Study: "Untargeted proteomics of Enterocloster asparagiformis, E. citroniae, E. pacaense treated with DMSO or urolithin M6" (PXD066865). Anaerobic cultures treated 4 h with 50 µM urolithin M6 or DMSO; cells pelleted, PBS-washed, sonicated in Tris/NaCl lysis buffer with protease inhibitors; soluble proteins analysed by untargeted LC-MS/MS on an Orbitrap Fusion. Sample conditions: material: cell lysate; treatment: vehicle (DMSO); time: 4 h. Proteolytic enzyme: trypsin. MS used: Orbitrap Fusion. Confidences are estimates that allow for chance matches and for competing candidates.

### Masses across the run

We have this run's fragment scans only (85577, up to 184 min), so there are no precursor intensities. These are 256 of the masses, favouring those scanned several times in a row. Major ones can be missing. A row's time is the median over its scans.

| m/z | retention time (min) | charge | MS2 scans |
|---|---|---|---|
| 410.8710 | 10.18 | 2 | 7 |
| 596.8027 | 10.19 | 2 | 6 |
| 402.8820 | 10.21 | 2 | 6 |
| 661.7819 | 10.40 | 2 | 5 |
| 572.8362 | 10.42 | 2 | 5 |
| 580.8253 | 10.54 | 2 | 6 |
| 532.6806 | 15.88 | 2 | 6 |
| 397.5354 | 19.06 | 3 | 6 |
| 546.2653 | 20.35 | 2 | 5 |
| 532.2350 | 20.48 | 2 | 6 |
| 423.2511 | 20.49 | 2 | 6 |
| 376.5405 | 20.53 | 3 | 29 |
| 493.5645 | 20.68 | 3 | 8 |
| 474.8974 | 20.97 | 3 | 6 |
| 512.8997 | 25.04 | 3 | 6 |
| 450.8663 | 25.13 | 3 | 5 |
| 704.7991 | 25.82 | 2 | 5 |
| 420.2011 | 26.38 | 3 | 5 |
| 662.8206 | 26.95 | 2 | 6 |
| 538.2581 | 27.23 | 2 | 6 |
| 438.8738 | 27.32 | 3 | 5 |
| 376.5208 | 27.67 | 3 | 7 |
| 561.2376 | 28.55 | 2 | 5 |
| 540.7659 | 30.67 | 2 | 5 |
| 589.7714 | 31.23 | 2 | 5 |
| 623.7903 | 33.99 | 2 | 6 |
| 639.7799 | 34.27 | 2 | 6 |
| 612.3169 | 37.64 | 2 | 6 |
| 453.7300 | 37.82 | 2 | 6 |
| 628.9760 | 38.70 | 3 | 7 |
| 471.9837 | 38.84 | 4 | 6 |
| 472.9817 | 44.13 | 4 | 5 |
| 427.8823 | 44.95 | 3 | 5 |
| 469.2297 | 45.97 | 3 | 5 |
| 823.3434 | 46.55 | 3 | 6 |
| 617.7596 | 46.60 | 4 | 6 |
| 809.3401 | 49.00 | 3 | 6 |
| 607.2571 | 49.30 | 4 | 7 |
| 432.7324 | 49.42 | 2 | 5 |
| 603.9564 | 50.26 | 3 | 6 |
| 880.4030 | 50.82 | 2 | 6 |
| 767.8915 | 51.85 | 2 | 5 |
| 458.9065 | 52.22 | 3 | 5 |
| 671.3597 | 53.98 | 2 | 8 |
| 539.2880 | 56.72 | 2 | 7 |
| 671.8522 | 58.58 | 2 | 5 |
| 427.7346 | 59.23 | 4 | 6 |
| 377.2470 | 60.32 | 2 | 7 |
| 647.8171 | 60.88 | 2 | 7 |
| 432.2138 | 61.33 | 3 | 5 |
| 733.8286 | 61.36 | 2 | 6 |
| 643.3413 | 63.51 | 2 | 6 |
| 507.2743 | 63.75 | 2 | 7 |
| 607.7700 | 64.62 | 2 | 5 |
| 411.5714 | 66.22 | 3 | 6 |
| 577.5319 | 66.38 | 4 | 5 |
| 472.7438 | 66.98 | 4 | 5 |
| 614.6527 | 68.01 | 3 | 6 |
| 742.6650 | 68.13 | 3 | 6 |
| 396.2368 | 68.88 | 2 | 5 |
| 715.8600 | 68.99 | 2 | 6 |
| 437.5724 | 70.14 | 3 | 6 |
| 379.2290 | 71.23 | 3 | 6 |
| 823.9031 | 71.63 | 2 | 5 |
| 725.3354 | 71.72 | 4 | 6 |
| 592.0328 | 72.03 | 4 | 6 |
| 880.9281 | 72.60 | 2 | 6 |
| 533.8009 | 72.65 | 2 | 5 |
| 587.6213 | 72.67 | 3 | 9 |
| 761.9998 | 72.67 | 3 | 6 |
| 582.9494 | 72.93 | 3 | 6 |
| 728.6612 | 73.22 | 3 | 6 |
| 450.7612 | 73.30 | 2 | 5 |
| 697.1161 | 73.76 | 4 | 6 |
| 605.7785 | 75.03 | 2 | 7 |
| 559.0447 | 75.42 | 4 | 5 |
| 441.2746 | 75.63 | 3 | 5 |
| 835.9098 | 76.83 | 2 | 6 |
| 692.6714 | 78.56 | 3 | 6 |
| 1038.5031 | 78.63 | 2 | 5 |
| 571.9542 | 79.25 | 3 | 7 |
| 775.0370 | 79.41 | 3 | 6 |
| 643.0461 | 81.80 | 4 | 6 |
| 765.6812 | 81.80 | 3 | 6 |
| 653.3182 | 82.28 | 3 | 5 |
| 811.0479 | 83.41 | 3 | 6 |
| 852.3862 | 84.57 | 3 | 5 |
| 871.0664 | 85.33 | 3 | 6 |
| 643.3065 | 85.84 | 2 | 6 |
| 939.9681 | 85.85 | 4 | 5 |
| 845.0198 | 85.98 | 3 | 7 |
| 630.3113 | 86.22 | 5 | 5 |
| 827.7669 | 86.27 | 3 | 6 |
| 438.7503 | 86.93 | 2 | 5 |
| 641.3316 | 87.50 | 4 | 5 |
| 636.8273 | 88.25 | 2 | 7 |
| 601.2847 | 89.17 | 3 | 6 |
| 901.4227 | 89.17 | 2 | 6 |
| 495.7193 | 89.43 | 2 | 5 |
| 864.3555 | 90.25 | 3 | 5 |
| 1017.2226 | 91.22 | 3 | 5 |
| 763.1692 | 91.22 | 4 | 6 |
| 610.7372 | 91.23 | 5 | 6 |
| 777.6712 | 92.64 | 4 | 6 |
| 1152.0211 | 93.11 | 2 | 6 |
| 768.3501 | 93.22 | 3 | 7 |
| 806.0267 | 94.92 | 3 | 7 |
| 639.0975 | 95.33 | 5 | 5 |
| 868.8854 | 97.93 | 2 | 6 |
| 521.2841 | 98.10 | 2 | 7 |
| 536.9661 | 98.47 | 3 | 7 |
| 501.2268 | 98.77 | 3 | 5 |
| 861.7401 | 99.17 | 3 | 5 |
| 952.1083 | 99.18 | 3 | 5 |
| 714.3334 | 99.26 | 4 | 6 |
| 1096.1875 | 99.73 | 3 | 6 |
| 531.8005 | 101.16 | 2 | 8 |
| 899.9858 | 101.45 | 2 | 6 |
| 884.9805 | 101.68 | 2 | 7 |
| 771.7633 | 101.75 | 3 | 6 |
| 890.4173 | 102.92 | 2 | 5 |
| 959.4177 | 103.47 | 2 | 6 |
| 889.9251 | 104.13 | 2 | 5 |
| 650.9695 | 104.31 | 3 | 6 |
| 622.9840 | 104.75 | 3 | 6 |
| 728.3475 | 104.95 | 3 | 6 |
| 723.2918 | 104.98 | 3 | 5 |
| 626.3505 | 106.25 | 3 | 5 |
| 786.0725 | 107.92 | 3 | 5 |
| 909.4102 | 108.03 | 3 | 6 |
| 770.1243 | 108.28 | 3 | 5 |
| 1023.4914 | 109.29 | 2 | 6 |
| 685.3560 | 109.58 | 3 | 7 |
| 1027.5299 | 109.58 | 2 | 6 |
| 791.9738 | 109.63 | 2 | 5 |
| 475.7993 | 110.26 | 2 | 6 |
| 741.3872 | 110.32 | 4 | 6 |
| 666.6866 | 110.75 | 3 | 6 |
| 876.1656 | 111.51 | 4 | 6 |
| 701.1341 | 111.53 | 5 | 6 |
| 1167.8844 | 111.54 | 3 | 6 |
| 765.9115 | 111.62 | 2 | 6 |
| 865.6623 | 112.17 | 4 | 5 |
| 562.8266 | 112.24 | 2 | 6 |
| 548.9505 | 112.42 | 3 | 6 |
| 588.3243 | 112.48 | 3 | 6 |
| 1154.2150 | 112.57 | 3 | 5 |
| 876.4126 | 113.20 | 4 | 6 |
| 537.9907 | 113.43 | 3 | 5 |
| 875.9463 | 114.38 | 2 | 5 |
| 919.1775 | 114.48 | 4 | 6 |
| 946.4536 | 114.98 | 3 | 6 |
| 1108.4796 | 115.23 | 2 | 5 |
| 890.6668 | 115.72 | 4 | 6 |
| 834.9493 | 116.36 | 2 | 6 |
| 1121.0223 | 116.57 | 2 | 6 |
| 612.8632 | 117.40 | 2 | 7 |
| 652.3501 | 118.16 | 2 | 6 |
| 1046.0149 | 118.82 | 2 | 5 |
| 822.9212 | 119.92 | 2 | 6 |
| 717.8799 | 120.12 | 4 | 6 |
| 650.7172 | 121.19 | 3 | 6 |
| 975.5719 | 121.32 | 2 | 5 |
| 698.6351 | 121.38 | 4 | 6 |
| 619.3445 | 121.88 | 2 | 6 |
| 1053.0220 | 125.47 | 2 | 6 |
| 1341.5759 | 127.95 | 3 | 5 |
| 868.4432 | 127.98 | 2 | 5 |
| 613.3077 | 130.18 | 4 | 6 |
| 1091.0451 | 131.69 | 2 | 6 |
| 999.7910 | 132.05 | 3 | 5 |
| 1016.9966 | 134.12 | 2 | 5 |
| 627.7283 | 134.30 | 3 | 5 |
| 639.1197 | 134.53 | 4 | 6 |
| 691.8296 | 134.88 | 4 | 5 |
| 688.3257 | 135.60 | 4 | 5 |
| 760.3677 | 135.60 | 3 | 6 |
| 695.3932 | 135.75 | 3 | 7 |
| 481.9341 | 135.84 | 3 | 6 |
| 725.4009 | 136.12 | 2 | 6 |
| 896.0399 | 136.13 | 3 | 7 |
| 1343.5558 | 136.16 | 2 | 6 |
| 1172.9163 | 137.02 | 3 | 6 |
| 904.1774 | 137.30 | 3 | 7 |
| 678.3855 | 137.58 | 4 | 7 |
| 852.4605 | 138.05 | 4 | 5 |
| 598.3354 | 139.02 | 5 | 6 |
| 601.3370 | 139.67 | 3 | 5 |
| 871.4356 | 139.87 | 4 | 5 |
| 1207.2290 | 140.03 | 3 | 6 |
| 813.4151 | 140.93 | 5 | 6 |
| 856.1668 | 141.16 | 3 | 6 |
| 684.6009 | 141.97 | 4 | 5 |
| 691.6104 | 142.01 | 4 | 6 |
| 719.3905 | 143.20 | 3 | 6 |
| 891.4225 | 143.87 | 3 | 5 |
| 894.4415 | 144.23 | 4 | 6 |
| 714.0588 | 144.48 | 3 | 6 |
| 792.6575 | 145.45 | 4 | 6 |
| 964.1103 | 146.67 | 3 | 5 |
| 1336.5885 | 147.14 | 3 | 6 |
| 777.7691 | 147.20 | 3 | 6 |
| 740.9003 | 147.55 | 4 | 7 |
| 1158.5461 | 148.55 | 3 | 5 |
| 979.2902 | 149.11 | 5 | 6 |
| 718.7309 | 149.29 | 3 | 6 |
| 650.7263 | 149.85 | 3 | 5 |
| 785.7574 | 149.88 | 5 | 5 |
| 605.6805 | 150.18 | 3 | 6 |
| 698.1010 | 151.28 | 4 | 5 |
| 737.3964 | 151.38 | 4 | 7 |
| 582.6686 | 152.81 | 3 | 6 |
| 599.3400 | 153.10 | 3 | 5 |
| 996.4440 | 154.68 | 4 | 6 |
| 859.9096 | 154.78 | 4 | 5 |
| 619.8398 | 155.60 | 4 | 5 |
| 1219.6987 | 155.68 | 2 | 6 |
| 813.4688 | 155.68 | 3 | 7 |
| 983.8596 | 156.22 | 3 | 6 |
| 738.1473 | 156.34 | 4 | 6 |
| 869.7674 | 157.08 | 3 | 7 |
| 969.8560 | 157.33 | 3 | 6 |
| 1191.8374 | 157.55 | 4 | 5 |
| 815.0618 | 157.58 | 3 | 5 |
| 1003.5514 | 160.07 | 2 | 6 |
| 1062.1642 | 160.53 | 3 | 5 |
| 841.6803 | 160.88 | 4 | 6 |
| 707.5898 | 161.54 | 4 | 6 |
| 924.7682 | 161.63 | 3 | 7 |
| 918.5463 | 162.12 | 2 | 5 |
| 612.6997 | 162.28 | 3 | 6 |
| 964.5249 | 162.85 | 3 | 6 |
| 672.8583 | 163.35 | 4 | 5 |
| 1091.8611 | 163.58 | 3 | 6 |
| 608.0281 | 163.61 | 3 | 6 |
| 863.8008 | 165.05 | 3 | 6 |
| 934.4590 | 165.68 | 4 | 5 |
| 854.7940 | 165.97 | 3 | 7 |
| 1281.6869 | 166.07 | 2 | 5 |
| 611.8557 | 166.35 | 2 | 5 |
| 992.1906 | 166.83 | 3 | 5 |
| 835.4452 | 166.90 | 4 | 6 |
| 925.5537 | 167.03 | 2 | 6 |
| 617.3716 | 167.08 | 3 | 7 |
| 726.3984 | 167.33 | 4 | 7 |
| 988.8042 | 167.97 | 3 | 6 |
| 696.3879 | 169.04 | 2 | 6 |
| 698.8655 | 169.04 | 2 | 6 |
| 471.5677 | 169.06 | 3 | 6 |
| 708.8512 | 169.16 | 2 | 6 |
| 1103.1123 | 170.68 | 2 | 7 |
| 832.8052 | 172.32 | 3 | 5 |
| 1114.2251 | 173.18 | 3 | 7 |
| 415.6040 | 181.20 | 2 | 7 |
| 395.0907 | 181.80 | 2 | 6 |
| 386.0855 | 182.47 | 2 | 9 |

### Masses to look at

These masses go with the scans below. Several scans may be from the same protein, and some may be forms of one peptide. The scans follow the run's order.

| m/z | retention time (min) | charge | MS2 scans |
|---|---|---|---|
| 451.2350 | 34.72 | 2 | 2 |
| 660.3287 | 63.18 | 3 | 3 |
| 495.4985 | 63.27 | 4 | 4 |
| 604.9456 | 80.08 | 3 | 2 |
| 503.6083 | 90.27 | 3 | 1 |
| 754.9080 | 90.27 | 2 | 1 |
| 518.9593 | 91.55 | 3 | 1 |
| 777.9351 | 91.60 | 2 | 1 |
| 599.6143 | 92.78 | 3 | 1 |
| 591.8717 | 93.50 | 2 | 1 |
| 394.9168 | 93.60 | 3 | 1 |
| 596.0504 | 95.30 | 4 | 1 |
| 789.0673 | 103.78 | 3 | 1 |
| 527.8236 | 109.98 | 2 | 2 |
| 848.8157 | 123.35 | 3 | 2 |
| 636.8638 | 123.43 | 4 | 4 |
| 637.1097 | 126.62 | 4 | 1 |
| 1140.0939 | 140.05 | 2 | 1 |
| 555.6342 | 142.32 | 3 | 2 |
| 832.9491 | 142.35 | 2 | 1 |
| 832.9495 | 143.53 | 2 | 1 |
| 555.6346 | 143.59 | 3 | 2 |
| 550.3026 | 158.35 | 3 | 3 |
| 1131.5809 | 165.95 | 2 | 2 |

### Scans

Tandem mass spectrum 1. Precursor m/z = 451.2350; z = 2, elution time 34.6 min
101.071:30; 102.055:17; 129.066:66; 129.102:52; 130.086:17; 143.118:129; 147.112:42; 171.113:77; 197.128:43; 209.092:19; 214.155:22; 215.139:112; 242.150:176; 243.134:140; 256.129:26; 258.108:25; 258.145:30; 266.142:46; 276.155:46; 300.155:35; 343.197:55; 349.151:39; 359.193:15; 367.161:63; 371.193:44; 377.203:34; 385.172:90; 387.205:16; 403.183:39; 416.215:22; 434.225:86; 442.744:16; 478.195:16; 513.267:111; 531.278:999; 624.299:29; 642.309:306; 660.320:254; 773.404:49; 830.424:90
Sequence: AGIEPGTEK - 0.99
Marked peaks:
- 101.071: a2
- 102.055: imm(E)
- 129.066: b2
- 129.102: y1-H2O
- 130.086: y1-NH3
- 143.118: int(GI-CO)
- 147.112: y1
- 171.113: int(GI)
- 214.155: a3
- 215.139: int(IE-CO)
- 242.150: b3
- 243.134: int(IE)
- 256.129: int(PGT)
- 258.145: y2-H2O
- 266.142: y5++
- 276.155: y2
- 300.155: int(GIE)
- 343.197: a4
- 359.193: y3-H2O
- 371.193: b4
- 377.203: y3
- 385.172: int(EPGT)
- 387.205: y7++
- 416.215: y4-H2O
- 434.225: y4
- 513.267: y5-H2O
- 531.278: y5
- 642.309: y6-H2O
- 660.320: y6
- 773.404: y7
- 830.424: y8

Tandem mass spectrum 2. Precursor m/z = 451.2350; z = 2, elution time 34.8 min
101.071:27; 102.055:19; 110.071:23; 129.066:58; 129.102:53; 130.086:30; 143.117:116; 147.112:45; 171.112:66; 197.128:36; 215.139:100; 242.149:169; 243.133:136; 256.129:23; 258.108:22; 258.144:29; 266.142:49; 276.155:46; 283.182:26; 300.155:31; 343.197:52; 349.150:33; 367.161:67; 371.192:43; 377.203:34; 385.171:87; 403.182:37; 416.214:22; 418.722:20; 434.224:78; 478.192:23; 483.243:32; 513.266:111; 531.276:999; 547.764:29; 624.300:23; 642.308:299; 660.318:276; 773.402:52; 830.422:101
Same precursor as scan 1 and at about the same time. Recurring here: scan 1's y2, y3, y4, y5, y5++, y6, y7 and y8.
Sequence: AGIEPGTEK - 0.99
Marked peaks:
- 101.071: a2
- 102.055: imm(E)
- 129.066: b2
- 129.102: y1-H2O
- 130.086: y1-NH3
- 143.117: int(GI-CO)
- 147.112: y1
- 171.112: int(GI)
- 215.139: int(IE-CO)
- 242.149: b3
- 243.133: int(IE)
- 256.129: int(PGT)
- 258.144: y2-H2O
- 266.142: y5++
- 276.155: y2
- 300.155: int(GIE)
- 343.197: a4
- 371.192: b4
- 377.203: y3
- 385.171: int(EPGT)
- 416.214: y4-H2O
- 434.224: y4
- 513.266: y5-H2O
- 531.276: y5
- 642.308: y6-H2O
- 660.318: y6
- 773.402: y7
- 830.422: y8

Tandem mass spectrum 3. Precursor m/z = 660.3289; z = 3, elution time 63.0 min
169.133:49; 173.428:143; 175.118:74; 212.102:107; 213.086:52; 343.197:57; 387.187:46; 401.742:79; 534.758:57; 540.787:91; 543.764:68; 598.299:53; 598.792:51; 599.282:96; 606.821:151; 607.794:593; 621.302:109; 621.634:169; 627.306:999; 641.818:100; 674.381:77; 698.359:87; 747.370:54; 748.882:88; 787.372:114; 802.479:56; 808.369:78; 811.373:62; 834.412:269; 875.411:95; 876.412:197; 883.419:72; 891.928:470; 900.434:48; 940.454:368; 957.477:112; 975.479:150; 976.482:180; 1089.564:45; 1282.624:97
Sequence: VPDGNTISDYDKEEIKR - 0.99
Marked peaks:
- 169.133: a2
- 175.118: y1
- 387.187: int(KEE)
- 401.742: y6++
- 540.787: y8++
- 598.299: y9++
- 627.306: y16+++
- 641.818: y10++
- 674.381: y5
- 698.359: y11++
- 748.882: y12++
- 802.479: y6
- 834.412: y14++
- 883.419: y15-NH3++
- 891.928: y15++
- 940.454: y16++
- 1282.624: y10

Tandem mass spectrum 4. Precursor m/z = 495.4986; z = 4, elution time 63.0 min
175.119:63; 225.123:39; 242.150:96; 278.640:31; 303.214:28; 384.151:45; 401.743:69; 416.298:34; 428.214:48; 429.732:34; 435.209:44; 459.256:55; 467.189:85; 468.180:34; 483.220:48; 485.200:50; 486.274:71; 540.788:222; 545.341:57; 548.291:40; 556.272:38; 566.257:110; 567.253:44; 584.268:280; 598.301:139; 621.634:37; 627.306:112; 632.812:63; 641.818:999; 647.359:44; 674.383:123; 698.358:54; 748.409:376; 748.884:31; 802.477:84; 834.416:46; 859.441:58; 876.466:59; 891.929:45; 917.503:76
The same neutral mass as scan 3, in a different charge state and at about the same time. Shared peaks include scan 3's y8++, y9++, y10++, y11++, y12++, y14++, y15++ and y16+++.
Sequence: VPDGNTISDYDKEEIKR - 0.99
Marked peaks:
- 175.119: y1
- 303.214: y2
- 384.151: int(PDGN)
- 401.743: y6++
- 416.298: y3
- 428.214: y10+++
- 459.256: y7++
- 483.220: b5
- 485.200: int(PDGNT)
- 540.788: y8++
- 545.341: y4
- 556.272: a6
- 566.257: b6-H2O
- 584.268: b6
- 598.301: y9++
- 627.306: y16+++
- 632.812: y10-H2O++
- 641.818: y10++
- 674.383: y5
- 698.358: y11++
- 748.884: y12++
- 802.477: y6
- 834.416: y14++
- 891.929: y15++
- 917.503: y7

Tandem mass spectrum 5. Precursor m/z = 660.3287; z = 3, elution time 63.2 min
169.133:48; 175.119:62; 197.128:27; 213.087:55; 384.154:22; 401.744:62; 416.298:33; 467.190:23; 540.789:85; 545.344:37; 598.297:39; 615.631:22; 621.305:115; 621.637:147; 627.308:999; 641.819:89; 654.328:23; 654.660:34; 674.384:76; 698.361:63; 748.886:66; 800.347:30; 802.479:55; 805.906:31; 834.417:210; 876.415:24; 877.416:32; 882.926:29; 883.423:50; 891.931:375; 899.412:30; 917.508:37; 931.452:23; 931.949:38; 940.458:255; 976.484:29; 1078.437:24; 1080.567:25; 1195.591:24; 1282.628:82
Same precursor as scan 3 and at about the same time. Recurring here: that scan's y10, y10++, y11++, y12++, y14++, y15++, y16++ and y16+++.
Sequence: VPDGNTISDYDKEEIKR - 0.99
Marked peaks:
- 169.133: a2
- 175.119: y1
- 197.128: b2
- 213.087: int(PD)
- 384.154: int(PDGN)
- 401.744: y6++
- 416.298: y3
- 540.789: y8++
- 545.344: y4
- 598.297: y9++
- 627.308: y16+++
- 641.819: y10++
- 654.328: p-H2O+++
- 654.660: p-NH3+++
- 674.384: y5
- 698.361: y11++
- 748.886: y12++
- 802.479: y6
- 805.906: y13++
- 834.417: y14++
- 882.926: y15-H2O++
- 883.423: y15-NH3++
- 891.931: y15++
- 899.412: b9
- 917.508: y7
- 931.452: y16-H2O++
- 931.949: y16-NH3++
- 940.458: y16++
- 1080.567: y8
- 1195.591: y9
- 1282.628: y10

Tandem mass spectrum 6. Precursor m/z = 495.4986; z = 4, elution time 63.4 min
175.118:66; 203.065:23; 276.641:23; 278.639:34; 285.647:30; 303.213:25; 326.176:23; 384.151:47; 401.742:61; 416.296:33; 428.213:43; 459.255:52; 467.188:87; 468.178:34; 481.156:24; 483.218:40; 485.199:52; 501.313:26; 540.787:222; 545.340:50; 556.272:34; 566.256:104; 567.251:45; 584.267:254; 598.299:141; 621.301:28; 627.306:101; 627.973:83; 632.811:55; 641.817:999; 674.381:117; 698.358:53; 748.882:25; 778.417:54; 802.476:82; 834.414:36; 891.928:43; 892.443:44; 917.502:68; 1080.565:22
Same precursor as scan 4 and at about the same time. The peaks in common include that scan's y9++, y10++, y10+++, y11++, y12++, y14++, y15++ and y16+++.
Sequence: VPDGNTISDYDKEEIKR - 0.99
Marked peaks:
- 175.118: y1
- 203.065: int(SD)
- 303.213: y2
- 384.151: int(PDGN)
- 401.742: y6++
- 416.296: y3
- 428.213: y10+++
- 459.255: y7++
- 481.156: int(SDYD)
- 483.218: b5
- 485.199: int(PDGNT)
- 540.787: y8++
- 545.340: y4
- 556.272: a6
- 566.256: b6-H2O
- 584.267: b6
- 598.299: y9++
- 627.306: y16+++
- 632.811: y10-H2O++
- 641.817: y10++
- 674.381: y5
- 698.358: y11++
- 748.882: y12++
- 802.476: y6
- 834.414: y14++
- 891.928: y15++
- 917.502: y7
- 1080.565: y8

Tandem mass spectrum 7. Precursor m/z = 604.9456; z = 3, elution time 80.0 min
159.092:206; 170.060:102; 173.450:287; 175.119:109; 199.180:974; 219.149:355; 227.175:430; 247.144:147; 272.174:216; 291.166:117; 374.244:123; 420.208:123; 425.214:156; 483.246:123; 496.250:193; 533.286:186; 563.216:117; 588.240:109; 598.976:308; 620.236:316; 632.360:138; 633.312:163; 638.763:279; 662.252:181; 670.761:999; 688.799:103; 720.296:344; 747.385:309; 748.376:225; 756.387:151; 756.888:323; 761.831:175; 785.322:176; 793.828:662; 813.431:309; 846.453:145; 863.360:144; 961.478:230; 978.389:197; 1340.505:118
Sequence: LIFVTNM(ox)DDDHASYR - 0.99
Marked peaks:
- 175.119: y1
- 199.180: a2
- 219.149: int(FV-CO)
- 227.175: b2
- 247.144: int(FV)
- 374.244: b3
- 425.214: y3
- 496.250: y4
- 563.216: y9++
- 588.240: y10-CH4SO++
- 620.236: y10++
- 633.312: y5
- 638.763: y11-CH4SO++
- 662.252: y11-NH3++
- 670.761: y11++
- 720.296: y12++
- 761.831: y13-CH4SO++
- 785.322: y13-NH3++
- 793.828: y13++
- 863.360: y7
- 978.389: y8
- 1340.505: y11
Likely also present: WLKEHGVDVDVIEGSK, 3+, precursor 604.32. Ions: y3 291.166, y4 420.208, y6 632.360, y7 747.385, y8 846.453, y9 961.478

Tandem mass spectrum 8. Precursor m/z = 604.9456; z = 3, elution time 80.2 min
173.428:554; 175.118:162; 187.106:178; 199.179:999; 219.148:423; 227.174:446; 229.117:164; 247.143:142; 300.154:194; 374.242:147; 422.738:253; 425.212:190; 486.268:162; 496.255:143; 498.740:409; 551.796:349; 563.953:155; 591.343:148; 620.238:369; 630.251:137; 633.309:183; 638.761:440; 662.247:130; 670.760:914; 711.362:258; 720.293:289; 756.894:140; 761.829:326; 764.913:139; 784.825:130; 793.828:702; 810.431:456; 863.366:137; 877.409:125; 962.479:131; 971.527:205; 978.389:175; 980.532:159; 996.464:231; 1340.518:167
The same precursor as scan 7 and at about the same time. The peaks in common include scan 7's y5, y7, y8, y10++, y11, y11++, y12++ and y13++.
Sequence: LIFVTNM(ox)DDDHASYR - 0.99
Marked peaks:
- 175.118: y1
- 199.179: a2
- 219.148: int(FV-CO)
- 227.174: b2
- 247.143: int(FV)
- 374.242: b3
- 425.212: y3
- 496.255: y4
- 620.238: y10++
- 633.309: y5
- 638.761: y11-CH4SO++
- 662.247: y11-NH3++
- 670.760: y11++
- 720.293: y12++
- 761.829: y13-CH4SO++
- 784.825: y13-H2O++
- 793.828: y13++
- 863.366: y7
- 978.389: y8
- 1340.518: y11

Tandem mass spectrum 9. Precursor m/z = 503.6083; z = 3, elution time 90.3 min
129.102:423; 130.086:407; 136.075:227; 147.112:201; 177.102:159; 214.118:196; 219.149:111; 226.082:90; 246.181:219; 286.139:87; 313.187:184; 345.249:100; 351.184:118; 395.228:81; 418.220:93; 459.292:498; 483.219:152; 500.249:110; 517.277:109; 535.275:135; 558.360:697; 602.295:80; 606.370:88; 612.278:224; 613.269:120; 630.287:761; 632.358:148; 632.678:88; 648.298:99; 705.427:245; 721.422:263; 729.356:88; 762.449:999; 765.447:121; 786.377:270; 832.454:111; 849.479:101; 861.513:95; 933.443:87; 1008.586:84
Sequence: ENEKFVGFVNVVK - 0.99
Marked peaks:
- 129.102: y1-H2O
- 130.086: y1-NH3
- 147.112: y1
- 214.118: int(VN)
- 226.082: b2-H2O
- 246.181: y2
- 313.187: int(VNV)
- 345.249: y3
- 459.292: y4
- 483.219: b4-H2O
- 558.360: y5
- 630.287: b5-H2O
- 648.298: b5
- 705.427: y6
- 729.356: b6-H2O
- 762.449: y7
- 786.377: b7-H2O
- 861.513: y8
- 933.443: b8-H2O
- 1008.586: y9

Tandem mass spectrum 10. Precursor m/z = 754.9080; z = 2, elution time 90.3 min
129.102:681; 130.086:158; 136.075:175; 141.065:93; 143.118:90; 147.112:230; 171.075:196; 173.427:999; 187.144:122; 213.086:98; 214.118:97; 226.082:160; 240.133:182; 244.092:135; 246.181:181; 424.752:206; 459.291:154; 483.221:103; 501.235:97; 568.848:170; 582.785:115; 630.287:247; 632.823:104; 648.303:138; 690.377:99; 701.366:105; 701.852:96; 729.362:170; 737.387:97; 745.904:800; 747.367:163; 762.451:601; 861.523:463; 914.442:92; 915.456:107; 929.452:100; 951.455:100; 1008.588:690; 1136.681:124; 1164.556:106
The same neutral mass as scan 9, at another charge and at about the same time. The peaks in common include scan 9's b5, y1, y2, y4, y7, y8 and y9.
Sequence: ENEKFVGFVNVVK - 0.99
Marked peaks:
- 129.102: y1-H2O
- 130.086: y1-NH3
- 147.112: y1
- 214.118: int(VN)
- 226.082: b2-H2O
- 244.092: b2
- 246.181: y2
- 459.291: y4
- 483.221: b4-H2O
- 501.235: b4
- 568.848: y10++
- 582.785: b10++
- 630.287: b5-H2O
- 648.303: b5
- 690.377: y12++
- 729.362: b6-H2O
- 745.904: p-H2O++
- 747.367: b6
- 762.451: y7
- 861.523: y8
- 951.455: b8
- 1008.588: y9
- 1136.681: y10
- 1164.556: b10

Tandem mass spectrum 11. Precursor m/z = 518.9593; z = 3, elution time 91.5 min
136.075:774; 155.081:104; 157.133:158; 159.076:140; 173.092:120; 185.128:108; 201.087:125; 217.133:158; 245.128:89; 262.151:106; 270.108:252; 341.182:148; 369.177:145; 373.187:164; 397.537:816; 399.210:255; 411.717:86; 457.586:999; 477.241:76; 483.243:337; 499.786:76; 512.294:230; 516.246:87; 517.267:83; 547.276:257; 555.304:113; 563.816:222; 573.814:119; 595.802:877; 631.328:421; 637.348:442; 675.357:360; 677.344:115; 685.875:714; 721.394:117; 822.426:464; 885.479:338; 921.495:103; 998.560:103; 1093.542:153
Sequence: IAPFQLPIRENEK - 0.99
Marked peaks:
- 157.133: a2
- 185.128: b2
- 373.187: int(PFQ)
- 457.586: y11+++
- 499.786: y8++
- 555.304: y9-NH3++
- 563.816: y9++
- 637.348: y10++
- 685.875: y11++
- 721.394: y12++
- 885.479: y7
- 998.560: y8

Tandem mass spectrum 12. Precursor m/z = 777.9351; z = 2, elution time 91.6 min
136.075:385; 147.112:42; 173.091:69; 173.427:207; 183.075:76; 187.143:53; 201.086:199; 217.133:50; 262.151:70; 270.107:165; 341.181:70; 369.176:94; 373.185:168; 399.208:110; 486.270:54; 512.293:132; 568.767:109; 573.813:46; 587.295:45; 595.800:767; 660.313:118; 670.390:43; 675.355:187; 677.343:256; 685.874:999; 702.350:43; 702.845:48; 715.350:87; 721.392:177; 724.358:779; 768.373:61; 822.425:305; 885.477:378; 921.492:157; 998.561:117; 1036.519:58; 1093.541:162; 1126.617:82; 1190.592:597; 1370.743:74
The same neutral mass as scan 11, at another charge and at about the same time. The peaks in common include that scan's y7, y8, y11++ and y12++.
Sequence: IAPFQLPIRENEK - 0.99
Marked peaks:
- 147.112: y1
- 373.185: int(PFQ)
- 486.270: int(PFQL)
- 670.390: b6
- 685.874: y11++
- 721.392: y12++
- 885.477: y7
- 998.561: y8
- 1126.617: y9
- 1370.743: y11

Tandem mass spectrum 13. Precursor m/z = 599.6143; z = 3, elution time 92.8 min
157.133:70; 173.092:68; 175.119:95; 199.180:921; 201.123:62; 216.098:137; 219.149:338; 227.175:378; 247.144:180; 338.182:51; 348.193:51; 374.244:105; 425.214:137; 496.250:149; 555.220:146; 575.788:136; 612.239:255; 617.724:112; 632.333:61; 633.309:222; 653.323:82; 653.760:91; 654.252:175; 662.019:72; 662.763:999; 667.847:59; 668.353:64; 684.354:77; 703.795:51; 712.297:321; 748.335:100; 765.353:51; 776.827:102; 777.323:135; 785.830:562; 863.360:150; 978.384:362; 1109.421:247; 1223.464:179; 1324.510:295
Relative to scan 7, the neutral mass is about 15.99 Da lighter. The peaks in common include that scan's b2, b3, y1, y3, y4, y5, y7 and y8. Moved by the same mass, divided by the ion's charge: scan 7's y9++ to 555.220, y10++ to 612.239, y11 to 1324.510, y11++ to 662.763, y12++ to 712.297.
Sequence: LIFVTNMDDDHASYR - 0.99
Marked peaks:
- 175.119: y1
- 199.180: a2
- 201.123: int(VT)
- 216.098: int(TN)
- 219.149: int(FV-CO)
- 227.175: b2
- 247.144: int(FV)
- 338.182: y2
- 348.193: int(FVT)
- 374.244: b3
- 425.214: y3
- 496.250: y4
- 555.220: y9++
- 612.239: y10++
- 633.309: y5
- 653.760: y11-H2O++
- 654.252: y11-NH3++
- 662.763: y11++
- 712.297: y12++
- 748.335: y6
- 776.827: y13-H2O++
- 777.323: y13-NH3++
- 785.830: y13++
- 863.360: y7
- 978.384: y8
- 1109.421: y9
- 1223.464: y10
- 1324.510: y11

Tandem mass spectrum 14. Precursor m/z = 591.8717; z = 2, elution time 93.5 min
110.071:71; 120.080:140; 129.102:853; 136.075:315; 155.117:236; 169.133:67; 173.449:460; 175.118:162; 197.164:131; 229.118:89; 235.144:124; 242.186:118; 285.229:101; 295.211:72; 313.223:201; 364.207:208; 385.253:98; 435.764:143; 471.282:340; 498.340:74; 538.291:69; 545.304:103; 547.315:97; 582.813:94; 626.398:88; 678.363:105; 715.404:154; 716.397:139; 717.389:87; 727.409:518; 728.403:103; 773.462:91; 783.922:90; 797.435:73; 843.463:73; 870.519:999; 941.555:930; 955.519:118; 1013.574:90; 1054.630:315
Sequence: KIAPFQLPIR - 0.99
Marked peaks:
- 120.080: imm(F)
- 175.118: y1
- 242.186: b2
- 285.229: a3
- 295.211: b3-H2O
- 313.223: b3
- 385.253: y3
- 435.764: y7++
- 471.282: y8++
- 498.340: y4
- 626.398: y5
- 773.462: y6
- 870.519: y7
- 941.555: y8
- 1054.630: y9

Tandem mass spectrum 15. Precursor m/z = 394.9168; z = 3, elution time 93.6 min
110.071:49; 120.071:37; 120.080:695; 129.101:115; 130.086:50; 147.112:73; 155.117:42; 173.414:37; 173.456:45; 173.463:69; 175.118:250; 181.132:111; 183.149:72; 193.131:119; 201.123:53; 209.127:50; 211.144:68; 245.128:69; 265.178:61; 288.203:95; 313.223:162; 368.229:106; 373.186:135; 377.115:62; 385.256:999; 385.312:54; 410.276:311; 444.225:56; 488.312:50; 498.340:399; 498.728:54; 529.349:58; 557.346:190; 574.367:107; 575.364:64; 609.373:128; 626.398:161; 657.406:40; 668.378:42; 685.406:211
Same neutral mass as scan 14, in a different charge state and at about the same time. The peaks in common include scan 14's b3, y1, y3, y4 and y5.
Sequence: KIAPFQLPIR - 0.99
Marked peaks:
- 120.080: imm(F)
- 175.118: y1
- 183.149: int(LP-CO)
- 193.131: y3++
- 211.144: int(LP)
- 245.128: int(PF)
- 288.203: y2
- 313.223: b3
- 368.229: y3-NH3
- 373.186: int(PFQ)
- 385.256: y3
- 410.276: b4
- 444.225: int(APFQ)
- 498.340: y4
- 529.349: a5
- 557.346: b5
- 609.373: y5-NH3
- 626.398: y5
- 657.406: a6
- 668.378: b6-NH3
- 685.406: b6

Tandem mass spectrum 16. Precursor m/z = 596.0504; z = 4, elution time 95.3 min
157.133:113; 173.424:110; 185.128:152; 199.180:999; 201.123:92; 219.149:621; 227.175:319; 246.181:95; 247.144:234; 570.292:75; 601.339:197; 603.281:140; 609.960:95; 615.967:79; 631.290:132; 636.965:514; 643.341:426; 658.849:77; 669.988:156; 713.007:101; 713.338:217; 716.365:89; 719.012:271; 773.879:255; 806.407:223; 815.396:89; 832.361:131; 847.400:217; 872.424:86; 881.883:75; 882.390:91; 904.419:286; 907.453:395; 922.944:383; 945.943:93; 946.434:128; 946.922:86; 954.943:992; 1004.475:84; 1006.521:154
Compared with scan 7, the neutral mass is about 568.36 Da heavier. The peaks in common include scan 7's b2. Shifted by that mass, divided by the ion's charge: scan 7's y9++ to 847.400 (y14++ here), y10++ to 904.419 (y15++ here), y11++ to 954.943 (y16++ here), y12++ to 1004.475 (y17++ here).
Sequence: LIFVTNM(ox)DDDHASYRELVVK - 0.99
Marked peaks:
- 199.180: a2
- 201.123: int(VT)
- 219.149: int(FV-CO)
- 227.175: b2
- 246.181: y2
- 247.144: int(FV)
- 601.339: y10++
- 603.281: y15+++
- 636.965: y16+++
- 658.849: y11++
- 669.988: y17+++
- 716.365: y12++
- 719.012: y18+++
- 773.879: y13++
- 815.396: y14-CH4SO++
- 847.400: y14++
- 872.424: y15-CH4SO++
- 904.419: y15++
- 922.944: y16-CH4SO++
- 945.943: y16-H2O++
- 946.434: y16-NH3++
- 954.943: y16++
- 1004.475: y17++

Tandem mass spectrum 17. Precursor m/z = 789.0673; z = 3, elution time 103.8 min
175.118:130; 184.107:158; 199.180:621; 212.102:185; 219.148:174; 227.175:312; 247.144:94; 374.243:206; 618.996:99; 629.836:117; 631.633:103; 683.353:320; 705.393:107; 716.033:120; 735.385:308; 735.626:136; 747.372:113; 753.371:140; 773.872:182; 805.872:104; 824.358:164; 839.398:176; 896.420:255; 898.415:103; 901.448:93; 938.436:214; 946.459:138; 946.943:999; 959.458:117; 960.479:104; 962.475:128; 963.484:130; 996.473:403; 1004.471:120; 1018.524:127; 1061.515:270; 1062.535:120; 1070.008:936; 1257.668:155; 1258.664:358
Relative to scan 16, this peptide measures about 15.99 Da lighter. Shared peaks include that scan's b2 and y13++. Moved by the same mass, divided by the ion's charge: that scan's y14++ to 839.398, y15++ to 896.420, y16++ to 946.943, y17++ to 996.473.
Sequence: LIFVTNMDDDHASYRELVVK - 0.90
Marked peaks:
- 199.180: a2
- 219.148: int(FV-CO)
- 227.175: b2
- 247.144: int(FV)
- 374.243: b3
- 773.872: y13++
- 839.398: y14++
- 896.420: y15++
- 938.436: y16-NH3++
- 946.943: y16++
- 996.473: y17++
- 1070.008: y18++

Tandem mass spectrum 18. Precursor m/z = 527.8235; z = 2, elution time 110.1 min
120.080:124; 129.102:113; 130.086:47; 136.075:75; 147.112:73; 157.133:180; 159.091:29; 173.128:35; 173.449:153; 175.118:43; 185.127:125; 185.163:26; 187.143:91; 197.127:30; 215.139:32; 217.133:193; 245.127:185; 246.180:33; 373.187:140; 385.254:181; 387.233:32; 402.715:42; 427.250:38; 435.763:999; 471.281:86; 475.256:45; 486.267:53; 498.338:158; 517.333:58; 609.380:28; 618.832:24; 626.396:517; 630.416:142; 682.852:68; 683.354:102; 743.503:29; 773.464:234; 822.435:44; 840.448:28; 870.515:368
Compared with scan 15, the neutral mass is about 128.10 Da lighter. The peaks in common include that scan's y1, y3, y4 and y5. Shifted by that mass: scan 15's b3 to 185.127 (b2 here).
Sequence: IAPFQLPIR - 0.99
Marked peaks:
- 120.080: imm(F)
- 157.133: a2
- 175.118: y1
- 185.127: b2
- 217.133: int(PF-CO)
- 245.127: int(PF)
- 373.187: int(PFQ)
- 385.254: y3
- 387.233: y6++
- 427.250: y7-NH3++
- 435.763: y7++
- 471.281: y8++
- 486.267: int(PFQL)
- 498.338: y4
- 626.396: y5
- 773.464: y6
- 870.515: y7
Likely also present: VPVPTGSTTILTAVVK, 3+, precursor 528.32. Ions: y1 147.112, b2 197.127, y2 246.180, y5 517.333, y6 630.416, y7 743.503, b9 840.448

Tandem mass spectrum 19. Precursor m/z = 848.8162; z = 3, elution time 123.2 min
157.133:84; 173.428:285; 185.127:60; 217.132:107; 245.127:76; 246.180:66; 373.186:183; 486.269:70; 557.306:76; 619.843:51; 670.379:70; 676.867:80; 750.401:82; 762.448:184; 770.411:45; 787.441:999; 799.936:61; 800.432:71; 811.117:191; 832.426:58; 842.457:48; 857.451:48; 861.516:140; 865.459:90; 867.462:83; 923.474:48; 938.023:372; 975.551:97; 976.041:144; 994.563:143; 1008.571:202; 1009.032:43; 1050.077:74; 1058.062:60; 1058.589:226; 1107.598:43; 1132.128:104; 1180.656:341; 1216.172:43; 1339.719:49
Compared with scan 11, the neutral mass is about 989.57 Da heavier. Recurring here: scan 11's b2. Shifted by that mass, divided by the ion's charge: that scan's y8++ to 994.563 (y17++ here), y9++ to 1058.589 (y18++ here), y10++ to 1132.128 (y19++ here), y11++ to 1180.656 (y20++ here), y11+++ to 787.441 (y20+++ here).
Sequence: IAPFQLPIRENEKFVGFVNVVK - 0.90
Marked peaks:
- 157.133: a2
- 185.127: b2
- 217.132: int(PF-CO)
- 245.127: int(PF)
- 246.180: y2
- 373.186: int(PFQ)
- 486.269: int(PFQL)
- 557.306: b5
- 762.448: y7
- 787.441: y20+++
- 811.117: y21+++
- 842.457: b14++
- 861.516: y8
- 938.023: y16++
- 994.563: y17++
- 1050.077: y18-NH3++
- 1058.589: y18++
- 1132.128: y19++
- 1180.656: y20++
- 1216.172: y21++

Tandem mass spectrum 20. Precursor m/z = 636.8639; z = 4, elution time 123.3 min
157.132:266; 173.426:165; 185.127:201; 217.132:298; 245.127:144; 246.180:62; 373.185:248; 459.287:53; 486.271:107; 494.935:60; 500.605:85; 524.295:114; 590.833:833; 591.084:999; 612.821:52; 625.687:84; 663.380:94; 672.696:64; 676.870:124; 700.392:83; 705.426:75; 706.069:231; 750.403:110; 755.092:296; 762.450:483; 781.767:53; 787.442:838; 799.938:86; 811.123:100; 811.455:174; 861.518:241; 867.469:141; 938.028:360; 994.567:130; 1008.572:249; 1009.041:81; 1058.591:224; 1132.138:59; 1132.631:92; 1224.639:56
Same neutral mass as scan 19, at another charge and at about the same time. Recurring here: scan 19's y7, y8, y16++, y17++, y18++, y19++, y20+++ and y21+++.
Sequence: IAPFQLPIRENEKFVGFVNVVK - 0.99
Marked peaks:
- 157.132: a2
- 185.127: b2
- 217.132: int(PF-CO)
- 245.127: int(PF)
- 246.180: y2
- 373.185: int(PFQ)
- 459.287: y4
- 486.271: int(PFQL)
- 590.833: y20++++
- 591.084: y20++++ isotope
- 625.687: y16+++
- 663.380: y17+++
- 705.426: y6
- 706.069: y18+++
- 755.092: y19+++
- 762.450: y7
- 787.442: y20+++
- 811.123: y21+++
- 811.455: y21+++ isotope
- 861.518: y8
- 938.028: y16++
- 994.567: y17++
- 1008.572: y9
- 1058.591: y18++
- 1132.138: y19++
- 1132.631: y19++ isotope

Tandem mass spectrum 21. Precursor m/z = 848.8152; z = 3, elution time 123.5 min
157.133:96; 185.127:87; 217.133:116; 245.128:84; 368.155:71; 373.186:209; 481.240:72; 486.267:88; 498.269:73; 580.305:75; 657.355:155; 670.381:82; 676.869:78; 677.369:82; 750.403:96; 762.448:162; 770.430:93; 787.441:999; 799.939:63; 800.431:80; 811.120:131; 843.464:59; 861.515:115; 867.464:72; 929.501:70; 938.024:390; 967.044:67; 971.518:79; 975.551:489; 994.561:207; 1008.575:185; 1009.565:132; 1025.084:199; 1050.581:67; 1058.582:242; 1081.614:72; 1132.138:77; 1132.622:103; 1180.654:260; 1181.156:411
Same neutral mass as scan 20, at another charge and at about the same time. The peaks in common include that scan's y8, y9, y16++, y17++, y18++, y19++, y20+++ and y21+++.
Sequence: IAPFQLPIRENEKFVGFVNVVK - 0.90
Marked peaks:
- 157.133: a2
- 185.127: b2
- 373.186: int(PFQ)
- 486.267: int(PFQL)
- 670.381: b6
- 750.403: b7-NH3
- 762.448: y7
- 787.441: y20+++
- 811.120: y21+++
- 861.515: y8
- 929.501: y16-NH3++
- 938.024: y16++
- 994.561: y17++
- 1008.575: y9
- 1058.582: y18++
- 1132.138: y19++
- 1180.654: y20++
- 1181.156: y20++ isotope

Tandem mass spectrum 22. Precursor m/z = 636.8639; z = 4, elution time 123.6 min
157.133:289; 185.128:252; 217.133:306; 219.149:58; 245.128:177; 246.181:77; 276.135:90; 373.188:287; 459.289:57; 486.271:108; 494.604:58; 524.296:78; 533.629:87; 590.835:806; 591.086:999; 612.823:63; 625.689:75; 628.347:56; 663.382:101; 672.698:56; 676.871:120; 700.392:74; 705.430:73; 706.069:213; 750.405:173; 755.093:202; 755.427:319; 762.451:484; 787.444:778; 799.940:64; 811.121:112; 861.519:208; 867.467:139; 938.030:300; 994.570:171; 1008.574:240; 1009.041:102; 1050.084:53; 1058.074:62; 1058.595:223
The same precursor as scan 20 and at about the same time. Shared peaks include that scan's y17++, y17+++, y18++, y18+++, y19+++, y20+++, y20++++ and y21+++.
Sequence: IAPFQLPIRENEKFVGFVNVVK - 0.99
Marked peaks:
- 157.133: a2
- 185.128: b2
- 217.133: int(PF-CO)
- 245.128: int(PF)
- 246.181: y2
- 276.135: int(FQ)
- 373.188: int(PFQ)
- 459.289: y4
- 486.271: int(PFQL)
- 590.835: y20++++
- 591.086: y20++++ isotope
- 625.689: y16+++
- 663.382: y17+++
- 705.430: y6
- 706.069: y18+++
- 755.093: y19+++
- 755.427: y19+++ isotope
- 762.451: y7
- 787.444: y20+++
- 811.121: y21+++
- 861.519: y8
- 938.030: y16++
- 994.570: y17++
- 1050.084: y18-NH3++
- 1058.595: y18++

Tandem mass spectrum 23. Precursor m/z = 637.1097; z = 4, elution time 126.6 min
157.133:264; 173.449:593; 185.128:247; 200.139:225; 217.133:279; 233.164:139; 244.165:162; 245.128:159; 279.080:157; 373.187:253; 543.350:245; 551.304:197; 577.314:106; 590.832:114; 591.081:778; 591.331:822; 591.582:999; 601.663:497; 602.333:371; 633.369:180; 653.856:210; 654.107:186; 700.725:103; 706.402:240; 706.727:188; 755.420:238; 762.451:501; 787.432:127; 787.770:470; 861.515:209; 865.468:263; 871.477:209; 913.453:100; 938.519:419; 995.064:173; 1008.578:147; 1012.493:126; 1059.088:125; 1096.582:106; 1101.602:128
Relative to scan 19, this peptide measures about 0.98 Da heavier. Shared peaks include scan 19's b2, y7 and y8. Moved by the same mass, divided by the ion's charge: scan 19's y16++ to 938.519, y17++ to 995.064, y18++ to 1059.088, y20+++ to 787.770.
Sequence: IAPFQLPIREN(deam)EKFVGFVNVVK - 0.85
Marked peaks:
- 157.133: a2
- 185.128: b2
- 373.187: int(PFQ)
- 591.081: y20++++
- 591.331: y20++++ isotope
- 591.582: y20++++ 2nd isotope
- 633.369: y11++
- 706.402: y18+++
- 755.420: y19+++
- 762.451: y7
- 787.770: y20+++
- 861.515: y8
- 938.519: y16++
- 995.064: y17++
- 1008.578: y9
- 1059.088: y18++

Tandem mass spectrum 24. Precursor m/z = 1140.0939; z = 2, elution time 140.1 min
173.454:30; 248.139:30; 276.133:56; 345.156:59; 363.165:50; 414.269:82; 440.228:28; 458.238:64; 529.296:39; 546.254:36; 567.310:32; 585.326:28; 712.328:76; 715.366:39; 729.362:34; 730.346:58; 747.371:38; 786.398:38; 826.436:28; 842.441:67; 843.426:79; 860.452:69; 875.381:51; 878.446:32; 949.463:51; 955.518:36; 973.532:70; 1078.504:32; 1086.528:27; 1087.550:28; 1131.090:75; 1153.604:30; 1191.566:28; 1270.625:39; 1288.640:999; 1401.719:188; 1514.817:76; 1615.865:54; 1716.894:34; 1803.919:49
Sequence: QFSISTTLIPLEYAGEDGPIK - 0.99
Marked peaks:
- 248.139: a2
- 276.133: b2
- 345.156: b3-H2O
- 363.165: b3
- 414.269: y4
- 458.238: b4-H2O
- 529.296: y5
- 546.254: b5-NH3
- 715.366: y7
- 747.371: b7-H2O
- 786.398: y8
- 860.452: b8-H2O
- 878.446: b8
- 949.463: y9
- 973.532: b9-H2O
- 1078.504: y10
- 1131.090: p-H2O++
- 1191.566: y11
- 1270.625: y12-H2O
- 1288.640: y12
- 1401.719: y13
- 1514.817: y14
- 1615.865: y15
- 1716.894: y16
- 1803.919: y17

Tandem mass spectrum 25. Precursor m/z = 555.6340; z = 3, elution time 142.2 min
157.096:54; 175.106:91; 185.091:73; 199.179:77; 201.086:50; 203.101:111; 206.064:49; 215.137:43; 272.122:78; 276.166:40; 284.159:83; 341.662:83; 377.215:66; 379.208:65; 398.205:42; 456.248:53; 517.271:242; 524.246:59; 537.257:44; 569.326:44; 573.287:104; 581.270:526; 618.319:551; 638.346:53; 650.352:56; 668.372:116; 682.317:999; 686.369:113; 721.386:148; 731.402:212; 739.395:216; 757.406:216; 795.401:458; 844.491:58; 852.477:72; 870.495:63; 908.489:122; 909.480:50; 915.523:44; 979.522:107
Sequence: TTVAEALALITGM(ox)TTR - 0.99
Marked peaks:
- 175.106: a2
- 185.091: b2-H2O
- 201.086: int(AE)
- 203.101: b2
- 215.137: int(IT)
- 272.122: int(AEA)
- 276.166: y2
- 284.159: b3-H2O
- 341.662: y6++
- 377.215: y3
- 398.205: y7++
- 517.271: y5-CH4SO
- 524.246: y4
- 573.287: b6
- 581.270: y5
- 618.319: y6-CH4SO
- 682.317: y6
- 686.369: b7
- 731.402: y7-CH4SO
- 739.395: b8-H2O
- 757.406: b8
- 795.401: y7
- 844.491: y8-CH4SO
- 852.477: b9-H2O
- 870.495: b9
- 908.489: y8
- 915.523: y9-CH4SO
- 979.522: y9

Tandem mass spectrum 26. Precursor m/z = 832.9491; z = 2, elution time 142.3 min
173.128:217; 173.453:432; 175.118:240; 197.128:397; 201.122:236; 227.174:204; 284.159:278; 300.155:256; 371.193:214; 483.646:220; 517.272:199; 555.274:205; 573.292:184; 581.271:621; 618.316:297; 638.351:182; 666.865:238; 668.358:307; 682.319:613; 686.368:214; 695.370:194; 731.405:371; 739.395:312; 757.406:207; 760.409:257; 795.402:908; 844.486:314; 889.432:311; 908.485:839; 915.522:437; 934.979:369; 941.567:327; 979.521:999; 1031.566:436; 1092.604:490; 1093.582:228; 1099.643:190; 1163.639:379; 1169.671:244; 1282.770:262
The same neutral mass as scan 25, at another charge and at about the same time. The peaks in common include scan 25's b6, b7, b8, y5, y6, y7, y8 and y9.
Sequence: TTVAEALALITGM(ox)TTR - 0.98
Marked peaks:
- 173.128: int(TV-CO)
- 175.118: y1
- 201.122: int(TV)
- 227.174: int(LI)
- 284.159: b3-H2O
- 300.155: int(VAE)
- 371.193: int(VAEA)
- 517.272: y5-CH4SO
- 555.274: b6-H2O
- 573.292: b6
- 581.271: y5
- 618.316: y6-CH4SO
- 668.358: b7-H2O
- 682.319: y6
- 686.368: b7
- 731.405: y7-CH4SO
- 739.395: b8-H2O
- 757.406: b8
- 795.402: y7
- 844.486: y8-CH4SO
- 908.485: y8
- 915.522: y9-CH4SO
- 979.521: y9
- 1092.604: y10
- 1099.643: y11-CH4SO
- 1163.639: y11

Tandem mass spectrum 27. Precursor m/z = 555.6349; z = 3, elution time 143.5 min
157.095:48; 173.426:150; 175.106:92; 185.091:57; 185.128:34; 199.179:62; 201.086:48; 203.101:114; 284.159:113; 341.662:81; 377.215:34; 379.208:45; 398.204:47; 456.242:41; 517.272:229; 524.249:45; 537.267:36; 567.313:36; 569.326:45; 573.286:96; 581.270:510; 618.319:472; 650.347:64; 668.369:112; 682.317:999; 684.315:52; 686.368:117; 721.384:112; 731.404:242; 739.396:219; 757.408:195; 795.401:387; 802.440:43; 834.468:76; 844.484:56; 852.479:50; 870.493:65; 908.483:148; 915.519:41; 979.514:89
Same neutral mass as scan 26, at another charge. Shared peaks include scan 26's b6, b7, b8, y5, y6, y7, y8 and y9.
Sequence: TTVAEALALITGM(ox)TTR - 0.99
Marked peaks:
- 175.106: a2
- 185.091: b2-H2O
- 185.128: int(AL)
- 201.086: int(AE)
- 203.101: b2
- 284.159: b3-H2O
- 341.662: y6++
- 377.215: y3
- 398.204: y7++
- 517.272: y5-CH4SO
- 524.249: y4
- 573.286: b6
- 581.270: y5
- 618.319: y6-CH4SO
- 682.317: y6
- 686.368: b7
- 731.404: y7-CH4SO
- 739.396: b8-H2O
- 757.408: b8
- 795.401: y7
- 844.484: y8-CH4SO
- 852.479: b9-H2O
- 870.493: b9
- 908.483: y8
- 915.519: y9-CH4SO
- 979.514: y9

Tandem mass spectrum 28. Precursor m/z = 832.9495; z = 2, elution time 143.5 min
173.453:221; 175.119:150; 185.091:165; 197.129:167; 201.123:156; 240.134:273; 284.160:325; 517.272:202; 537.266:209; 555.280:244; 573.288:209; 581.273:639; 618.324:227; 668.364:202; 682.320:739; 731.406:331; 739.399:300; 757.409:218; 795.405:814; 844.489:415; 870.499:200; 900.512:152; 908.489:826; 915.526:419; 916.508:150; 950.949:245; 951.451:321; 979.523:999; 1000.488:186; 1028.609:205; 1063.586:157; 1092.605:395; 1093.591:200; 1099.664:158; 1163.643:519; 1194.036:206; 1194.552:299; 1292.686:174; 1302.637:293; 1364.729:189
The same precursor as scan 26. The peaks in common include scan 26's y1, y5, y6, y7, y8, y9, y10 and y11.
Sequence: TTVAEALALITGM(ox)TTR - 0.99
Marked peaks:
- 175.119: y1
- 185.091: b2-H2O
- 201.123: int(TV)
- 284.160: b3-H2O
- 517.272: y5-CH4SO
- 555.280: b6-H2O
- 573.288: b6
- 581.273: y5
- 618.324: y6-CH4SO
- 668.364: b7-H2O
- 682.320: y6
- 731.406: y7-CH4SO
- 739.399: b8-H2O
- 757.409: b8
- 795.405: y7
- 844.489: y8-CH4SO
- 870.499: b9
- 908.489: y8
- 915.526: y9-CH4SO
- 979.523: y9
- 1028.609: y10-CH4SO
- 1092.605: y10
- 1163.643: y11
- 1292.686: y12

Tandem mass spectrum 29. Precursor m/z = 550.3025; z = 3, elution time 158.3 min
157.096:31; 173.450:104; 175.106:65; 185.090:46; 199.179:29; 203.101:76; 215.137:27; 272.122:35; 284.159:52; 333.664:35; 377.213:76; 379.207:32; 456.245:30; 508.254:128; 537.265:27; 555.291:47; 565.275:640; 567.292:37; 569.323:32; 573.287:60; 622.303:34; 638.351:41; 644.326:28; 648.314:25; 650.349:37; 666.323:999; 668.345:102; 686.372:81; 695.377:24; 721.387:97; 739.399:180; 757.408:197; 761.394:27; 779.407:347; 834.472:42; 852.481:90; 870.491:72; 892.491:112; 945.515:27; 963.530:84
Against scan 25, the neutral mass is about 15.99 Da lighter. Recurring here: scan 25's b2, b6, b7, b8, b9 and y3. Shifted by that mass, divided by the ion's charge: that scan's y4 to 508.254, y5 to 565.275, y6 to 666.323, y6++ to 333.664, y7 to 779.407.
Sequence: TTVAEALALITGMTTR - 0.99
Marked peaks:
- 175.106: a2
- 185.090: b2-H2O
- 203.101: b2
- 215.137: int(IT)
- 272.122: int(AEA)
- 284.159: b3-H2O
- 333.664: y6++
- 377.213: y3
- 508.254: y4
- 565.275: y5
- 573.287: b6
- 648.314: y6-H2O
- 666.323: y6
- 686.372: b7
- 739.399: b8-H2O
- 757.408: b8
- 761.394: y7-H2O
- 779.407: y7
- 852.481: b9-H2O
- 870.491: b9
- 892.491: y8
- 945.515: y9-H2O
- 963.530: y9

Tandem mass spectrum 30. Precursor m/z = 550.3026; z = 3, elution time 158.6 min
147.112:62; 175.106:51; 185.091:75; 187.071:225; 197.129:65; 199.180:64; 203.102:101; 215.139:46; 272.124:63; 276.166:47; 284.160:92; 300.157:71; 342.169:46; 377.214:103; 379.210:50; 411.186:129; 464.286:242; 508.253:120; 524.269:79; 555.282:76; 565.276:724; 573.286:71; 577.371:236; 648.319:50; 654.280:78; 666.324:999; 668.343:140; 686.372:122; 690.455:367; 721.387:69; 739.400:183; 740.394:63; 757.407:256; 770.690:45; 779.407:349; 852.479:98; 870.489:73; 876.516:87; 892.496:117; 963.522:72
The same precursor as scan 29 and at about the same time. Shared peaks include that scan's b9, y3, y4, y5, y6, y7, y8 and y9.
Sequence: TTVAEALALITGMTTR - 0.99
Marked peaks:
- 175.106: a2
- 185.091: b2-H2O
- 197.129: int(IT-H2O)
- 203.102: b2
- 215.139: int(IT)
- 272.124: int(AEA)
- 276.166: y2
- 284.160: b3-H2O
- 300.157: int(VAE)
- 377.214: y3
- 508.253: y4
- 555.282: b6-H2O
- 565.276: y5
- 573.286: b6
- 648.319: y6-H2O
- 666.324: y6
- 686.372: b7
- 739.400: b8-H2O
- 757.407: b8
- 779.407: y7
- 852.479: b9-H2O
- 870.489: b9
- 892.496: y8
- 963.522: y9

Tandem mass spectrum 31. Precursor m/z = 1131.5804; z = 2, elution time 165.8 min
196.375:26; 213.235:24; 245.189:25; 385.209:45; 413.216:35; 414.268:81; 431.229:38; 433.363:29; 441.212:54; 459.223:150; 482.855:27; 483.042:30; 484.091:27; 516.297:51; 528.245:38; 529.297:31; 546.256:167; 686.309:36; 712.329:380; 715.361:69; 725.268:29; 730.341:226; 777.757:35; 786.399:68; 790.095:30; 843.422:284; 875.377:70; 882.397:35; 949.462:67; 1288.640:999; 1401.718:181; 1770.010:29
Compared with scan 24, this peptide measures about 17.03 Da lighter. Recurring here: that scan's y4, y5, y7, y8, y9, y12 and y13.
Sequence: (pyro)-QFSISTTLIPLEYAGEDGPIK - 0.90
Marked peaks:
- 414.268: y4
- 431.229: a4
- 441.212: b4-H2O
- 459.223: b4
- 528.245: b5-H2O
- 529.297: y5
- 546.256: b5
- 715.361: y7
- 730.341: b7-H2O
- 786.399: y8
- 843.422: b8-H2O
- 949.462: y9
- 1288.640: y12
- 1401.718: y13

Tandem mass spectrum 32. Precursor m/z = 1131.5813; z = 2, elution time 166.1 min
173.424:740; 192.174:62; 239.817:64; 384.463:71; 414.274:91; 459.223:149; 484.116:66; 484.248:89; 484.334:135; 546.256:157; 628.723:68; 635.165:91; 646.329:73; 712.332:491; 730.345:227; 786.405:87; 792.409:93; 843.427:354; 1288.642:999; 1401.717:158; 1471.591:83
The same precursor as scan 31 and at about the same time. Recurring here: that scan's b4, b5, y4, y8, y12 and y13.
Sequence: (pyro)-QFSISTTLIPLEYAGEDGPIK - 0.90
Marked peaks:
- 414.274: y4
- 459.223: b4
- 546.256: b5
- 730.345: b7-H2O
- 786.405: y8
- 843.427: b8-H2O
- 1288.642: y12
- 1401.717: y13

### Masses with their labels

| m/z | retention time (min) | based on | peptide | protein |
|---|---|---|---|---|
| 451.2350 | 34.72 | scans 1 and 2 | AGIEPGTEK | Elongation factor G (A0A3E2VL23) |
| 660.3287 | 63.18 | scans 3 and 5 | VPDGNTISDYDKEEIKR | Elongation factor G (A0A3E2VL23) |
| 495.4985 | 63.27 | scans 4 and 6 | VPDGNTISDYDKEEIKR | Elongation factor G (A0A3E2VL23) |
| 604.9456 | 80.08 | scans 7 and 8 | LIFVTNM(ox)DDDHASYR | Elongation factor G (A0A3E2VL23) |
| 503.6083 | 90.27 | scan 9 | ENEKFVGFVNVVK | Elongation factor G (A0A3E2VL23) |
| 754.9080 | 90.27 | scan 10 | ENEKFVGFVNVVK | Elongation factor G (A0A3E2VL23) |
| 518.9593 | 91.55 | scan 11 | IAPFQLPIRENEK | Elongation factor G (A0A3E2VL23) |
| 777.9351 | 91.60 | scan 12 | IAPFQLPIRENEK | Elongation factor G (A0A3E2VL23) |
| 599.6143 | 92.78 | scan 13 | LIFVTNMDDDHASYR | Elongation factor G (A0A3E2VL23) |
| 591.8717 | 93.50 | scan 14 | KIAPFQLPIR | Elongation factor G (A0A3E2VL23) |
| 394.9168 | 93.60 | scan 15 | KIAPFQLPIR | Elongation factor G (A0A3E2VL23) |
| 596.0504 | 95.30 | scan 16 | LIFVTNM(ox)DDDHASYRELVVK | Elongation factor G (A0A3E2VL23) |
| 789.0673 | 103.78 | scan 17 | LIFVTNMDDDHASYRELVVK | Elongation factor G (A0A3E2VL23) |
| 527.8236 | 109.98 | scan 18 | IAPFQLPIR | Elongation factor G (A0A3E2VL23) |
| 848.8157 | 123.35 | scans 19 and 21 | IAPFQLPIRENEKFVGFVNVVK | Elongation factor G (A0A3E2VL23) |
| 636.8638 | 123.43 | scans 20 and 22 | IAPFQLPIRENEKFVGFVNVVK | Elongation factor G (A0A3E2VL23) |
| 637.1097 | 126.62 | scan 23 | IAPFQLPIREN(deam)EKFVGFVNVVK | Elongation factor G (A0A3E2VL23) |
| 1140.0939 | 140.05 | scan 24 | QFSISTTLIPLEYAGEDGPIK | Elongation factor G (A0A3E2VL23) |
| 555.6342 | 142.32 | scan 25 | TTVAEALALITGM(ox)TTR | Elongation factor G (A0A3E2VL23) |
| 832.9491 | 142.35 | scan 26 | TTVAEALALITGM(ox)TTR | Elongation factor G (A0A3E2VL23) |
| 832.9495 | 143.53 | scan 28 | TTVAEALALITGM(ox)TTR | Elongation factor G (A0A3E2VL23) |
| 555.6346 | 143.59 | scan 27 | TTVAEALALITGM(ox)TTR | Elongation factor G (A0A3E2VL23) |
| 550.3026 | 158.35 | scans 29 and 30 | TTVAEALALITGMTTR | Elongation factor G (A0A3E2VL23) |
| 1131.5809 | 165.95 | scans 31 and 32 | (pyro)-QFSISTTLIPLEYAGEDGPIK | Elongation factor G (A0A3E2VL23) |

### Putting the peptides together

- Scans 1, 2, 3, 4, 5, 6, 7, 8, 9, 10, 11, 12, 13, 14, 15, 16, 17, 18, 19, 20, 21, 22, 23, 24, 25, 26, 27, 28, 29, 30, 31 and 32: 11 peptides of Elongation factor G (ABID13_001107, A0A3E2VL23, Enterocloster citroniae). These scans cover residues 23-38, 42-79, 113-121, 134-153 and 161-183 of its 698 residues.